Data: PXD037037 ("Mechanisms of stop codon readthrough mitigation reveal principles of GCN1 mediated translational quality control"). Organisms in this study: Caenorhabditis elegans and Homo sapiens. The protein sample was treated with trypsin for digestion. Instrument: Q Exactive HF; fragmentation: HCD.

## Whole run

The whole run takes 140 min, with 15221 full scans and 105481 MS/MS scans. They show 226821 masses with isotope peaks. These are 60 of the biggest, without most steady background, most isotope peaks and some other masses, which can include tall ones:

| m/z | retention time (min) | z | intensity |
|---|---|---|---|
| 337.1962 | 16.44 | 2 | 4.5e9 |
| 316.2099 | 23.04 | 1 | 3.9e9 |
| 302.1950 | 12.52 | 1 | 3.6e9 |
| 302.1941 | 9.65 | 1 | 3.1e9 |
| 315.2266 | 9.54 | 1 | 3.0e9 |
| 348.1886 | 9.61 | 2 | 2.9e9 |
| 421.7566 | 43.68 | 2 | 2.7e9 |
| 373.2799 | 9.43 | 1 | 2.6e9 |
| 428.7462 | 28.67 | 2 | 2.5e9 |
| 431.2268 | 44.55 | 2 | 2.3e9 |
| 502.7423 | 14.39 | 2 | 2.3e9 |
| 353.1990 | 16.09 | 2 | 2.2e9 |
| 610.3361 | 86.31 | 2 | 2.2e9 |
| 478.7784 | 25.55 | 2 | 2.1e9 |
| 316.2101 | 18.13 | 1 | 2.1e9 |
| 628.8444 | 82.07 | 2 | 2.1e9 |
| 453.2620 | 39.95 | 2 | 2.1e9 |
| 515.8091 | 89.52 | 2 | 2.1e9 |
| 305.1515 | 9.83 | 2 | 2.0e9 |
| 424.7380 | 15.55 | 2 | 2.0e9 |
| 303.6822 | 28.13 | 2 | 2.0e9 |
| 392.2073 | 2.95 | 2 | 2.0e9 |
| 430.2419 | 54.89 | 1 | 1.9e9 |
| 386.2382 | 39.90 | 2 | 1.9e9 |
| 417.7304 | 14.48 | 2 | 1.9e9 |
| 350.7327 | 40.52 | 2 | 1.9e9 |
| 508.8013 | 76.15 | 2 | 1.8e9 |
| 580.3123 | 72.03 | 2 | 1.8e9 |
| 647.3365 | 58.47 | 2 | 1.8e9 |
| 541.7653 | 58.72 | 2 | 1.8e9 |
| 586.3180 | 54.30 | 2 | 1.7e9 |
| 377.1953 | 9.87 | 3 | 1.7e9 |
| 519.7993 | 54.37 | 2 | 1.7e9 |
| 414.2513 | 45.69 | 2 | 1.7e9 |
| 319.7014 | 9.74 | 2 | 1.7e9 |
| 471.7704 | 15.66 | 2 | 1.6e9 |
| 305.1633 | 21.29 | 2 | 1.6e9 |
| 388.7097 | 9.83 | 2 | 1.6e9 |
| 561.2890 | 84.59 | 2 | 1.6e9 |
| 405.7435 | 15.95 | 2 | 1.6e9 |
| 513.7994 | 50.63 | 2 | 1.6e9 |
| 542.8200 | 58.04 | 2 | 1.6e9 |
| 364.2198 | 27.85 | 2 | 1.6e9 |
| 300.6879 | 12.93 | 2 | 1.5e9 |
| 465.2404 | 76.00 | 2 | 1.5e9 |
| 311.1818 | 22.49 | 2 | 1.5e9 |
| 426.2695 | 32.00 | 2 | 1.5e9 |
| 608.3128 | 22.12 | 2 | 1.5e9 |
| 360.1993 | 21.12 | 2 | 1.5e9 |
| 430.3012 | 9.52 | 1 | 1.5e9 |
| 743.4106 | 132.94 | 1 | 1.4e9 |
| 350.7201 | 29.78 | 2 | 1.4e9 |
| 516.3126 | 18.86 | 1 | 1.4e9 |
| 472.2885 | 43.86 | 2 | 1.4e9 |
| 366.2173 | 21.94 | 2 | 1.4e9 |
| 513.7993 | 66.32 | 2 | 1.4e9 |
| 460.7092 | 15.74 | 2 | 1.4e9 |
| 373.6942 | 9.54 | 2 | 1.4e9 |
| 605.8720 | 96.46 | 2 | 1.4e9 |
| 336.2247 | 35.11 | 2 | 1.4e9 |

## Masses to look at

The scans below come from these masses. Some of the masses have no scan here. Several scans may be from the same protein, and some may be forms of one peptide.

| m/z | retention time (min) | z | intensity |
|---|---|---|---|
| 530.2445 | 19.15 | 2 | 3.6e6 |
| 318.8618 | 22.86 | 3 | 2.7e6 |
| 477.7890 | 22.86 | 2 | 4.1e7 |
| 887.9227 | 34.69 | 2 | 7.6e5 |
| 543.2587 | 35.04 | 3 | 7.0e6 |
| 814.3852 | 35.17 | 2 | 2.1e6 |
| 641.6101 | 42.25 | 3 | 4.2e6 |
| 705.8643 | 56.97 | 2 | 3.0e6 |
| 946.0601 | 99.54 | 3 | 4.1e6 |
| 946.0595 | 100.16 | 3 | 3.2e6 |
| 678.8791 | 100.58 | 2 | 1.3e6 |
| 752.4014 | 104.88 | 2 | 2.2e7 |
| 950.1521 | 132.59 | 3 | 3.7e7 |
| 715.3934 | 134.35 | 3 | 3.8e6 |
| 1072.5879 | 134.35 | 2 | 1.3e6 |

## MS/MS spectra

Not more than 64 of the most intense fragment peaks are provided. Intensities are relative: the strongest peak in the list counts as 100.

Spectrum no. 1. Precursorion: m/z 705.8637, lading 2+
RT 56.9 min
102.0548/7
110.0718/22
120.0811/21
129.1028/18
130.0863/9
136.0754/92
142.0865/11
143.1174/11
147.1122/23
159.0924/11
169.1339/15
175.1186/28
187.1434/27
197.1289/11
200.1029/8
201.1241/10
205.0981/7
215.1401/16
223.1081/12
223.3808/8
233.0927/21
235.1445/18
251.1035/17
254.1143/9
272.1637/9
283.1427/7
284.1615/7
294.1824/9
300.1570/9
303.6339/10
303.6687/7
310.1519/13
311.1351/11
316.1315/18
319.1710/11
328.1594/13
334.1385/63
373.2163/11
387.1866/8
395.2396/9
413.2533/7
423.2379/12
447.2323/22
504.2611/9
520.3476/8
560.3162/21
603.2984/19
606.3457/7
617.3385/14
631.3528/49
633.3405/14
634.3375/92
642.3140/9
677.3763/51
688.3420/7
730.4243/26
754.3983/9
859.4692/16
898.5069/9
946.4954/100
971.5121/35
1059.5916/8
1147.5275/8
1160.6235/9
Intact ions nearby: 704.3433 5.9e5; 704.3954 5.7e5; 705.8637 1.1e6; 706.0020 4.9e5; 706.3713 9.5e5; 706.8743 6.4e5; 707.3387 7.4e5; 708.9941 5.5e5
Ranked matches: {"YSTISEVALQSGR": "almost certain"}
Source protein: Heme A synthase COX15 (COX15, Q7KZN9, Homo sapiens)
Fragment annotation:
| m/z | ion |
|---|---|
| 946.4954 | y9 |
| 136.0754 | Imm-Y |
| 334.1385 | b3-H2O |
| 631.3528 | y6 |
| 175.1186 | y1 |
| 187.1434 | int(TI-CO) |
| 730.4243 | y7 |
| 447.2323 | y4 |
| 560.3162 | y5 |
| 233.0927 | b2-H2O |
| 251.1035 | b2 |
| 215.1401 | int(TI) |
| 859.4692 | y8 |
| 223.1081 | a2 |
| 319.1710 | y3 |
| 197.1289 | int(TI-H2O) |
| 201.1241 | int(IS) |
| 300.1570 | int(EVA) |
| 1160.6235 | y11 |
| 1059.5916 | y10 |
| 387.1866 | int(SEVA) |
| 102.0548 | Imm-E |

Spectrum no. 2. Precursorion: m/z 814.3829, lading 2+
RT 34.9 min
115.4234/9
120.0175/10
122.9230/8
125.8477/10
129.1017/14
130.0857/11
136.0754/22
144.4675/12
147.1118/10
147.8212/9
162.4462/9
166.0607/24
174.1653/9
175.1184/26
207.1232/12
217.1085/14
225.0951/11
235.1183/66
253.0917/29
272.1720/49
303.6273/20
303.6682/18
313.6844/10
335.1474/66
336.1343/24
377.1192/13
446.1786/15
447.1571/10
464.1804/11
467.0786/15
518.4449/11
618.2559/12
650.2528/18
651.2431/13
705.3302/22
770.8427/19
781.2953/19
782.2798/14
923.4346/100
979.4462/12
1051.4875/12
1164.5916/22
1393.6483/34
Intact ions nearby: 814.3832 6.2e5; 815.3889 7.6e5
Ranked matches: {"PHGGDLQPPAC[Carbamidomethyl]PEPR": "highly likely"}
Source protein: 4-hydroxybenzoate polyprenyltransferase, mitochondrial (COQ2, Q96H96, Homo sapiens)
Fragment annotation:
| m/z | ion |
|---|---|
| 923.4346 | y8 |
| 235.1183 | b2 |
| 272.1720 | y2 |
| 1393.6483 | y13 |
| 175.1184 | y1 |
| 1164.5916 | y10 |
| 705.3302 | b7 |
| 446.1786 | b5-H2O |
| 217.1085 | b2-H2O |
| 1051.4875 | y9 |
| 207.1232 | a2 |
| 464.1804 | b5 |

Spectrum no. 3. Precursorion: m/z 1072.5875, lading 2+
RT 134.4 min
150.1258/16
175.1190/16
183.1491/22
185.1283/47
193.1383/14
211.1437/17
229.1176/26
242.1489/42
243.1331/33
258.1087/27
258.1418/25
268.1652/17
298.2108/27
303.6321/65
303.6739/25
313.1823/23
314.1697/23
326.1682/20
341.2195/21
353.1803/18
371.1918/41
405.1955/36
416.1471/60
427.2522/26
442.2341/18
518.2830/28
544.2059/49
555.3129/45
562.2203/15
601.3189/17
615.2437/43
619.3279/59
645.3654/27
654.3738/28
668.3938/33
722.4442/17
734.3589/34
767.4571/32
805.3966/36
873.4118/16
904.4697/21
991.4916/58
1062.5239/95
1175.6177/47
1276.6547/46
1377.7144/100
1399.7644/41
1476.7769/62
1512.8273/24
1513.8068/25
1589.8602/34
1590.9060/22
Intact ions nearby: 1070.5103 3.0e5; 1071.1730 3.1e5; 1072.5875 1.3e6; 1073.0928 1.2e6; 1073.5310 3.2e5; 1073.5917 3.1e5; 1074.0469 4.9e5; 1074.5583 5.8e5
Ranked matches: {"LALEQLVTTIASVADTIEEK": "almost certain"}
Source protein: Ran-binding protein 6 (RANBP6, O60518, Homo sapiens)
Fragment annotation:
| m/z | ion |
|---|---|
| 1377.7144 | y13 |
| 1062.5239 | y10 |
| 1476.7769 | y14 |
| 619.3279 | y5 |
| 991.4916 | y9 |
| 1175.6177 | y11 |
| 185.1283 | b2 |
| 1276.6547 | y12 |
| 555.3129 | b5 |
| 242.1489 | int(QL) |
| 371.1918 | int(LEQ) |
| 405.1955 | y3 |
| 805.3966 | y7 |
| 734.3589 | y6 |
| 1589.8602 | y15 |
| 243.1331 | int(LE) |
| 668.3938 | b6 |
| 767.4571 | b7 |
| 518.2830 | y4 |
| 258.1087 | int(EQ) |
| 298.2108 | b3 |
| 427.2522 | b4 |
| 258.1418 | y2-H2O |
| 314.1697 | int(ALE) |
| 904.4697 | y8 |
| 341.2195 | int(QLV) |
| 353.1803 | int(LEQ-H2O) |
| 601.3189 | y5-H2O |

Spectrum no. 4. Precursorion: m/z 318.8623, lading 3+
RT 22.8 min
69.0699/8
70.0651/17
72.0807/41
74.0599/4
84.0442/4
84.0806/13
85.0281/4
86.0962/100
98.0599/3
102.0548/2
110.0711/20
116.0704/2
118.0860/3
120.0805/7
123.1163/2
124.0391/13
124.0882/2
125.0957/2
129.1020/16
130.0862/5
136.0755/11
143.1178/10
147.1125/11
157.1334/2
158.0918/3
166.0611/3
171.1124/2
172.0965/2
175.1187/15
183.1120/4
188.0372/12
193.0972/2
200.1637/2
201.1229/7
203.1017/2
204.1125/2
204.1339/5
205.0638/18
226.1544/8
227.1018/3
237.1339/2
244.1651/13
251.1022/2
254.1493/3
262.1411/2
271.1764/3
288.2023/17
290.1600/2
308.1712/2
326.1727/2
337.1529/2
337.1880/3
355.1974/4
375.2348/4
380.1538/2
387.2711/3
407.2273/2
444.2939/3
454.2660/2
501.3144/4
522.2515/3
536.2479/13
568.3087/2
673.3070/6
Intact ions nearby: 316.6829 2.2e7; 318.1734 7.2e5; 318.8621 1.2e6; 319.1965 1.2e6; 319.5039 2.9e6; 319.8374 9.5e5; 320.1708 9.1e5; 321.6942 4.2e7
Ranked matches: {"KPEVGGVIR": "almost certain"}
Source protein: Large ribosomal subunit protein uL11m (MRPL11, Q9Y3B7, Homo sapiens)
Fragment annotation:
| m/z | ion |
|---|---|
| 86.0962 | Imm-L/I |
| 72.0807 | Imm-V |
| 70.0651 | Imm-P |
| 288.2023 | y2 |
| 175.1187 | y1 |
| 84.0806 | Imm-K-NH3 |
| 226.1544 | b2 |
| 84.0442 | Imm-E-H2O |
| 501.3144 | y5 |
| 355.1974 | b3 |
| 158.0918 | y1-NH3 |
| 444.2939 | y4 |
| 271.1764 | y2-NH3 |
| 337.1880 | b3-H2O |
| 387.2711 | y3 |
| 227.1018 | int(PE) |
| 568.3087 | b6 |
| 102.0548 | Imm-E |
| 454.2660 | b4 |
| 326.1727 | int(PEV) |

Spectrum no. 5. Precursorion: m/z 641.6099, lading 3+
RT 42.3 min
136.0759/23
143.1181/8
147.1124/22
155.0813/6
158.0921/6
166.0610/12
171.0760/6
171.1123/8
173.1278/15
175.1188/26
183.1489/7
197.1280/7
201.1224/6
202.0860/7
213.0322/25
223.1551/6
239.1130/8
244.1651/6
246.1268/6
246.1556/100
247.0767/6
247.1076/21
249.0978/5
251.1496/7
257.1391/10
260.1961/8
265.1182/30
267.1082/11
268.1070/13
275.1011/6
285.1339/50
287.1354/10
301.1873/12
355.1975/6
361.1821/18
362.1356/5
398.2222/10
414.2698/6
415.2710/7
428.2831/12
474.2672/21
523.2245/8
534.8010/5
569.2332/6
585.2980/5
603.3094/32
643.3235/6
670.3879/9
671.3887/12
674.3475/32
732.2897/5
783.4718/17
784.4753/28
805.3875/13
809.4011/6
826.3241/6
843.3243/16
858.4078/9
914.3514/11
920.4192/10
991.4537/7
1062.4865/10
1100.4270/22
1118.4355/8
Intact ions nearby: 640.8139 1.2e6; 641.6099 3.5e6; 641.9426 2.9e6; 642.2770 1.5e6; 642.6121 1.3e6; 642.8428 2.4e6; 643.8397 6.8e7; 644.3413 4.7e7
Ranked matches: {"EYSSEHQAADMAEIDAR": "almost certain"}
Source protein: Centrosomal protein CCDC61 (CCDC61, Q9Y6R9, Homo sapiens)
Fragment annotation:
| m/z | ion |
|---|---|
| 246.1556 | y2 |
| 603.3094 | y5 |
| 674.3475 | y6 |
| 265.1182 | a2 |
| 175.1188 | y1 |
| 136.0759 | Imm-Y |
| 1100.4270 | b10-H2O |
| 474.2672 | y4 |
| 361.1821 | y3 |
| 843.3243 | b7-H2O |
| 805.3875 | y7 |
| 267.1082 | int(EH) |
| 1062.4865 | y10 |
| 920.4192 | y8 |
| 239.1130 | int(EH-CO) |
| 1118.4355 | b10 |
| 991.4537 | y9 |
| 158.0921 | y1-NH3 |
| 275.1011 | b2-H2O |
| 247.0767 | int(DM) |
| 585.2980 | y5-H2O |
| 362.1356 | b3-H2O |
| 249.0978 | int(EH-H2O) |

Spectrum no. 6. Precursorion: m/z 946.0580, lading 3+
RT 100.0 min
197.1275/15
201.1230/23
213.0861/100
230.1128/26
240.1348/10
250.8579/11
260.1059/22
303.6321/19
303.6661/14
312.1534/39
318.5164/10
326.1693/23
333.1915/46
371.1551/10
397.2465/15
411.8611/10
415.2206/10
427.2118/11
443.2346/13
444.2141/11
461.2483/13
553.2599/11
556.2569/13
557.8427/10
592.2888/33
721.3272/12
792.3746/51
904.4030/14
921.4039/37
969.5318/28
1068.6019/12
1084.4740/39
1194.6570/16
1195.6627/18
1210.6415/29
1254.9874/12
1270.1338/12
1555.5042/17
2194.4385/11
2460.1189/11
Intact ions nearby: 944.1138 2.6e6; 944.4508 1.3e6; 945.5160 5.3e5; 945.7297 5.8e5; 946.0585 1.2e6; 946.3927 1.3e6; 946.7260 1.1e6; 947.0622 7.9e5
Ranked matches: {"PDITEC[Carbamidomethyl]KEEDIMC[Carbamidomethyl]MYEAEMQWK": "almost certain"}
Source protein: NADH dehydrogenase [ubiquinone] 1 beta subcomplex subunit 10 (NDUFB10, O96000, Homo sapiens)
Fragment annotation:
| m/z | ion |
|---|---|
| 213.0861 | b2 |
| 792.3746 | y6 |
| 333.1915 | y2 |
| 1084.4740 | y8 |
| 921.4039 | y7 |
| 592.2888 | y4 |
| 326.1693 | b3 |
| 260.1059 | int(MQ) |
| 461.2483 | y3 |
| 556.2569 | b5 |
| 443.2346 | y3-H2O |
| 721.3272 | y5 |
| 427.2118 | b4 |
| 444.2141 | y3-NH3 |

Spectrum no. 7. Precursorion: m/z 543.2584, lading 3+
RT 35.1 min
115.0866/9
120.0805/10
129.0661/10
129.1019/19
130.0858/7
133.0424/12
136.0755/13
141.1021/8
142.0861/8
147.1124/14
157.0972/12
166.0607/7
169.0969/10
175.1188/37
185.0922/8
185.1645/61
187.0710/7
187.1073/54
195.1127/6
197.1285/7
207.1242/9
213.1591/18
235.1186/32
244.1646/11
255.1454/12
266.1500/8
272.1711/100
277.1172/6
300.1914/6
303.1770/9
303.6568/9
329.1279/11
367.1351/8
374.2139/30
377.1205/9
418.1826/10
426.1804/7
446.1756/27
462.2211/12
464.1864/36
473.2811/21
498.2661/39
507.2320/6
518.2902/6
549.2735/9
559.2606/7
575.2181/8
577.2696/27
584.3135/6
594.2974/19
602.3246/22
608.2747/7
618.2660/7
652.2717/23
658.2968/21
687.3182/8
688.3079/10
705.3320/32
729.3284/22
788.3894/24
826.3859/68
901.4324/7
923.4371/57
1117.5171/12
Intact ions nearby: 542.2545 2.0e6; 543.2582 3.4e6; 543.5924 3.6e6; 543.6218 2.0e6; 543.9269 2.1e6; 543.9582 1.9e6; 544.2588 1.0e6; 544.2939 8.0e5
Same neutral mass as scan 2, in a different charge state and at about the same time. Shared peaks include that scan's b2, b5, b7, y1, y2 and y8.
Ranked matches: {"PHGGDLQPPAC[Carbamidomethyl]PEPR": "almost certain"}
Source protein: 4-hydroxybenzoate polyprenyltransferase, mitochondrial (COQ2, Q96H96, Homo sapiens)
Fragment annotation:
| m/z | ion |
|---|---|
| 272.1711 | y2 |
| 826.3859 | y7 |
| 923.4371 | y8 |
| 498.2661 | y4 |
| 175.1188 | y1 |
| 464.1864 | b5 |
| 235.1186 | b2 |
| 705.3320 | b7 |
| 577.2696 | b6 |
| 446.1756 | b5-H2O |
| 652.2717 | int(PPAC[Carbamidomethyl]PE) |
| 729.3284 | y6 |
| 658.2968 | y5 |
| 255.1454 | y2-NH3 |
| 133.0424 | Imm-C(cam) |
| 462.2211 | y8++ |
| 329.1279 | int(PAC[Carbamidomethyl]) |
| 688.3079 | b7-NH3 |
| 169.0969 | int(PA) |
| 549.2735 | a6 |
| 207.1242 | a2 |
| 141.1021 | int(PA-CO) |
| 266.1500 | int(PPA) |
| 687.3182 | b7-H2O |
| 367.1351 | int(HGGD) |
| 426.1804 | int(PPAC[Carbamidomethyl]) |
| 559.2606 | b6-H2O |
| 195.1127 | int(PP) |

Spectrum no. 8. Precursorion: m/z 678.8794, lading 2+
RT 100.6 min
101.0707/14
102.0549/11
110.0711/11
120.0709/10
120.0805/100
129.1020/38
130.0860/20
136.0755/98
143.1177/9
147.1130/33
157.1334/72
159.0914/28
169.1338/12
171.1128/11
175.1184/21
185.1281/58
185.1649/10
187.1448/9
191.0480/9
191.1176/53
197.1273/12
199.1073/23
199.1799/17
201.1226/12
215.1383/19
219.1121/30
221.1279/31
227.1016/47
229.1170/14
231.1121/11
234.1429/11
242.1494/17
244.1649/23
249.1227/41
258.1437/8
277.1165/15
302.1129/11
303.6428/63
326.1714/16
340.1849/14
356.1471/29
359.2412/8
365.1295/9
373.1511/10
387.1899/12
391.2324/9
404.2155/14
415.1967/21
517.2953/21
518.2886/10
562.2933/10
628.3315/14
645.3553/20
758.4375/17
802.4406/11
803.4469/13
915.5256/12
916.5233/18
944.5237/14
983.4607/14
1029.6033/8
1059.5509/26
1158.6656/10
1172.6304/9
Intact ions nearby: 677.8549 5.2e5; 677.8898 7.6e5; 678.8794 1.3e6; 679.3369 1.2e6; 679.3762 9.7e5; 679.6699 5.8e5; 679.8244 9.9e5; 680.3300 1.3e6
Ranked matches: {"ALIDWIQLQEK": "almost certain"}
Source protein: S phase cyclin A-associated protein in the endoplasmic reticulum (SCAPER, Q9BY12, Homo sapiens)
Fragment annotation:
| m/z | ion |
|---|---|
| 157.1334 | a2 |
| 185.1281 | b2 |
| 129.1020 | y1-H2O |
| 147.1130 | y1 |
| 159.0914 | Imm-W |
| 1059.5509 | y8 |
| 517.2953 | y4 |
| 415.1967 | int(IDW) |
| 645.3553 | y5 |
| 130.0860 | y1-NH3 |
| 758.4375 | y6 |
| 628.3315 | y5-NH3 |
| 944.5237 | y7 |
| 101.0707 | Imm-Q |
| 404.2155 | y3 |
| 387.1899 | y3-NH3 |
| 102.0549 | Imm-E |
| 1172.6304 | y9 |
| 258.1437 | y2-H2O |

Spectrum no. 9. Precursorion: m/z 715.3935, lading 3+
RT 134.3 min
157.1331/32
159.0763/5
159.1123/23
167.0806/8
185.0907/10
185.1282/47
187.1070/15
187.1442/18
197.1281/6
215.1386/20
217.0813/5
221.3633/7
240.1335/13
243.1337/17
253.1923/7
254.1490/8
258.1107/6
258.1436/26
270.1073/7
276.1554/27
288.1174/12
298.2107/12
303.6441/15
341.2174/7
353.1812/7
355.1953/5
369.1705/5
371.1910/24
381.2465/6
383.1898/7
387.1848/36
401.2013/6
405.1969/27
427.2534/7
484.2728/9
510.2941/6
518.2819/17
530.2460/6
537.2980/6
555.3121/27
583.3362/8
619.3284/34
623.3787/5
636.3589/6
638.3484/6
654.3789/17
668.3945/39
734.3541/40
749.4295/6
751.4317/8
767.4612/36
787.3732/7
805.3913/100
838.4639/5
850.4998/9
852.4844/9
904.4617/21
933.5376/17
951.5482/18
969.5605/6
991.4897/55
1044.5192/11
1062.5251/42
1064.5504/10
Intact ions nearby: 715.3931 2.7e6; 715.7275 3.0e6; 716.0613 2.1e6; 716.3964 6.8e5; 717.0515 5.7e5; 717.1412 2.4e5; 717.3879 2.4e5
Same neutral mass as scan 3, in a different charge state and at about the same time. Recurring here: scan 3's y3, y4, y5, y6, y7, y8, y9 and y10.
Ranked matches: {"LALEQLVTTIASVADTIEEK": "almost certain"}
Source protein: Ran-binding protein 6 (RANBP6, O60518, Homo sapiens)
Fragment annotation:
| m/z | ion |
|---|---|
| 805.3913 | y7 |
| 991.4897 | y9 |
| 185.1282 | b2 |
| 1062.5251 | y10 |
| 734.3541 | y6 |
| 668.3945 | b6 |
| 767.4612 | b7 |
| 387.1848 | y3-H2O |
| 619.3284 | y5 |
| 157.1331 | a2 |
| 276.1554 | y2 |
| 405.1969 | y3 |
| 555.3121 | b5 |
| 258.1436 | y2-H2O |
| 371.1910 | int(LEQ) |
| 159.1123 | int(SV-CO) |
| 904.4617 | y8 |
| 215.1386 | int(TI) |
| 187.1442 | int(TI-CO) |
| 951.5482 | b9-H2O |
| 243.1337 | int(LE) |
| 518.2819 | y4 |
| 187.1070 | int(SV) |
| 288.1174 | int(ADT) |
| 298.2107 | b3 |
| 1044.5192 | y10-H2O |
| 850.4998 | b8-H2O |
| 484.2728 | int(LEQL) |
| 787.3732 | y7-H2O |
| 427.2534 | b4 |
| 353.1812 | int(LEQ-H2O) |
| 270.1073 | int(ADT-H2O) |
| 341.2174 | int(QLV) |
| 401.2013 | int(ADTI) |
| 969.5605 | b9 |
| 537.2980 | b5-H2O |
| 197.1281 | int(TI-H2O) |
| 159.0763 | int(AS) |
| 217.0813 | int(DT) |

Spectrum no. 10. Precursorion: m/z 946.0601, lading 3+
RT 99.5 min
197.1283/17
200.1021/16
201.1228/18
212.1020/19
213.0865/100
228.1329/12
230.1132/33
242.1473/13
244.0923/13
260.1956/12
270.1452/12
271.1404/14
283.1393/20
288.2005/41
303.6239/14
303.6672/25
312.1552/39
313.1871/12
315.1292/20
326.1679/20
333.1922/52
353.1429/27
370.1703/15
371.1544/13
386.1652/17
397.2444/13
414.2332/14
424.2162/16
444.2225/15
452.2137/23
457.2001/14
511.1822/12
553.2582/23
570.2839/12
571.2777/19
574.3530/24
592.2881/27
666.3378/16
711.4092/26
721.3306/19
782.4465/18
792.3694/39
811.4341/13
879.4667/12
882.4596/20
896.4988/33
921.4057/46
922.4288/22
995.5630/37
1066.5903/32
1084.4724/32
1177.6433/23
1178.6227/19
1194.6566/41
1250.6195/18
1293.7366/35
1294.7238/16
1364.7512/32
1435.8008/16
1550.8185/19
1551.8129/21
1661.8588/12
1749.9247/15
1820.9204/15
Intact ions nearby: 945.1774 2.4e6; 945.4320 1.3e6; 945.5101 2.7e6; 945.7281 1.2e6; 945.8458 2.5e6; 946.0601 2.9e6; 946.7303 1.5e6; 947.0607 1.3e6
The same precursor as scan 6. The peaks in common include that scan's b2, b3, y2, y4, y5, y6, y7 and y8.
Ranked matches: {"PDITEC[Carbamidomethyl]KEEDIMC[Carbamidomethyl]MYEAEMQWK": "highly likely"}
Source protein: NADH dehydrogenase [ubiquinone] 1 beta subcomplex subunit 10 (NDUFB10, O96000, Homo sapiens)
Fragment annotation:
| m/z | ion |
|---|---|
| 213.0865 | b2 |
| 333.1922 | y2 |
| 921.4057 | y7 |
| 792.3694 | y6 |
| 1084.4724 | y8 |
| 592.2881 | y4 |
| 326.1679 | b3 |
| 721.3306 | y5 |
| 444.2225 | y3-NH3 |

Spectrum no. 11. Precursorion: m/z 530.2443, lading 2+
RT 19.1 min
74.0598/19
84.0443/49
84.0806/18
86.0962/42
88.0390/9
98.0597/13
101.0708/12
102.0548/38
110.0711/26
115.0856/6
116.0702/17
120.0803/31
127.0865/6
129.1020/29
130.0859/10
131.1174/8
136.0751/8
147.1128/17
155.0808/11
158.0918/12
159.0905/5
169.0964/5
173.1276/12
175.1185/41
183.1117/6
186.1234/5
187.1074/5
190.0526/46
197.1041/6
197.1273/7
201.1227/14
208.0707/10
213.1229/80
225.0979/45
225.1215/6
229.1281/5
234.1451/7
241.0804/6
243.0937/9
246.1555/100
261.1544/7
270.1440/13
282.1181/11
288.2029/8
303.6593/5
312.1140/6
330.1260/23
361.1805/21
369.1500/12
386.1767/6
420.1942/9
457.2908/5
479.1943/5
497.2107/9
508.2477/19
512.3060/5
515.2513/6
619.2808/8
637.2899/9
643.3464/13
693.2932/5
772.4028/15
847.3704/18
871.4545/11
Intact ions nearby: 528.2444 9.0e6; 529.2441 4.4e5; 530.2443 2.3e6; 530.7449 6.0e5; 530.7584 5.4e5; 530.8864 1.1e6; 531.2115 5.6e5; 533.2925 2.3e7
Ranked matches: {"GGPAHSEGPGPP": "more likely than not"}
Source protein: Rhomboid domain-containing protein 3 (RHBDD3, Q9Y3P4, Homo sapiens), if the peptide is right
Fragment annotation:
| m/z | ion |
|---|---|
| 213.1229 | y2 |
| 84.0443 | Imm-E-H2O |
| 102.0548 | Imm-E |
| 110.0711 | Imm-H |
| 847.3704 | b10 |
| 116.0702 | y1 |
| 270.1440 | y3 |
| 98.0597 | y1-H2O |
| 420.1942 | b5 |
| 693.2932 | b8 |

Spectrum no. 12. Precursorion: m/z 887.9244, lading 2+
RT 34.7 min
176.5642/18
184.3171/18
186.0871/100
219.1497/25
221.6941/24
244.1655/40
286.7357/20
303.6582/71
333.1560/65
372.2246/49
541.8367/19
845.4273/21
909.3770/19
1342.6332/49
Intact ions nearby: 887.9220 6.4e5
Ranked matches: {"GQFVGDGTSNTIESHPK selected as M+1": "highly likely"}
Source protein: S phase cyclin A-associated protein in the endoplasmic reticulum (SCAPER, Q9BY12, Homo sapiens)
Fragment annotation:
| m/z | ion |
|---|---|
| 186.0871 | b2 |
| 333.1560 | b3 |
| 1342.6332 | y13 |
| 244.1655 | y2 |

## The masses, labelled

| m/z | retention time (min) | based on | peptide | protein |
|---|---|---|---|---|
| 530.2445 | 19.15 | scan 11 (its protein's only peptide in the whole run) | GGPAHSEGPGPP (uncertain) | RHBDD3, if the peptide is right (rests on one peptide) |
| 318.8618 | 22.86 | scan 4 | KPEVGGVIR | MRPL11 |
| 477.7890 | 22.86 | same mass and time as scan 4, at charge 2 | KPEVGGVIR | MRPL11 |
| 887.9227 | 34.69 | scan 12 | GQFVGDGTSNTIESHPK selected as M+1 | SCAPER |
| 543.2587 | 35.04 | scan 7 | PHGGDLQPPAC[Carbamidomethyl]PEPR | COQ2 |
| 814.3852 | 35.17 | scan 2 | PHGGDLQPPAC[Carbamidomethyl]PEPR | COQ2 |
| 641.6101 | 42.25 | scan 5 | EYSSEHQAADMAEIDAR | CCDC61 |
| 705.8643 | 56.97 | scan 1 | YSTISEVALQSGR | COX15 |
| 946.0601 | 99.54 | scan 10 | PDITEC[Carbamidomethyl]KEEDIMC[Carbamidomethyl]MYEAEMQWK | NDUFB10 |
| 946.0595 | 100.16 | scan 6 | PDITEC[Carbamidomethyl]KEEDIMC[Carbamidomethyl]MYEAEMQWK | NDUFB10 |
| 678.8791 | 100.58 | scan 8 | ALIDWIQLQEK | SCAPER |
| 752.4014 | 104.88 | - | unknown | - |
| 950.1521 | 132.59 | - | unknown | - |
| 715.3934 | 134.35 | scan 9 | LALEQLVTTIASVADTIEEK | RANBP6 |
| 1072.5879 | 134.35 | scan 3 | LALEQLVTTIASVADTIEEK | RANBP6 |

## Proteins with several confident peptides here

- Scans 8 and 12: 2 peptides of S phase cyclin A-associated protein in the endoplasmic reticulum (SCAPER, Q9BY12, Homo sapiens). These scans cover residues 146-156 and 314-330 of its 1400 residues.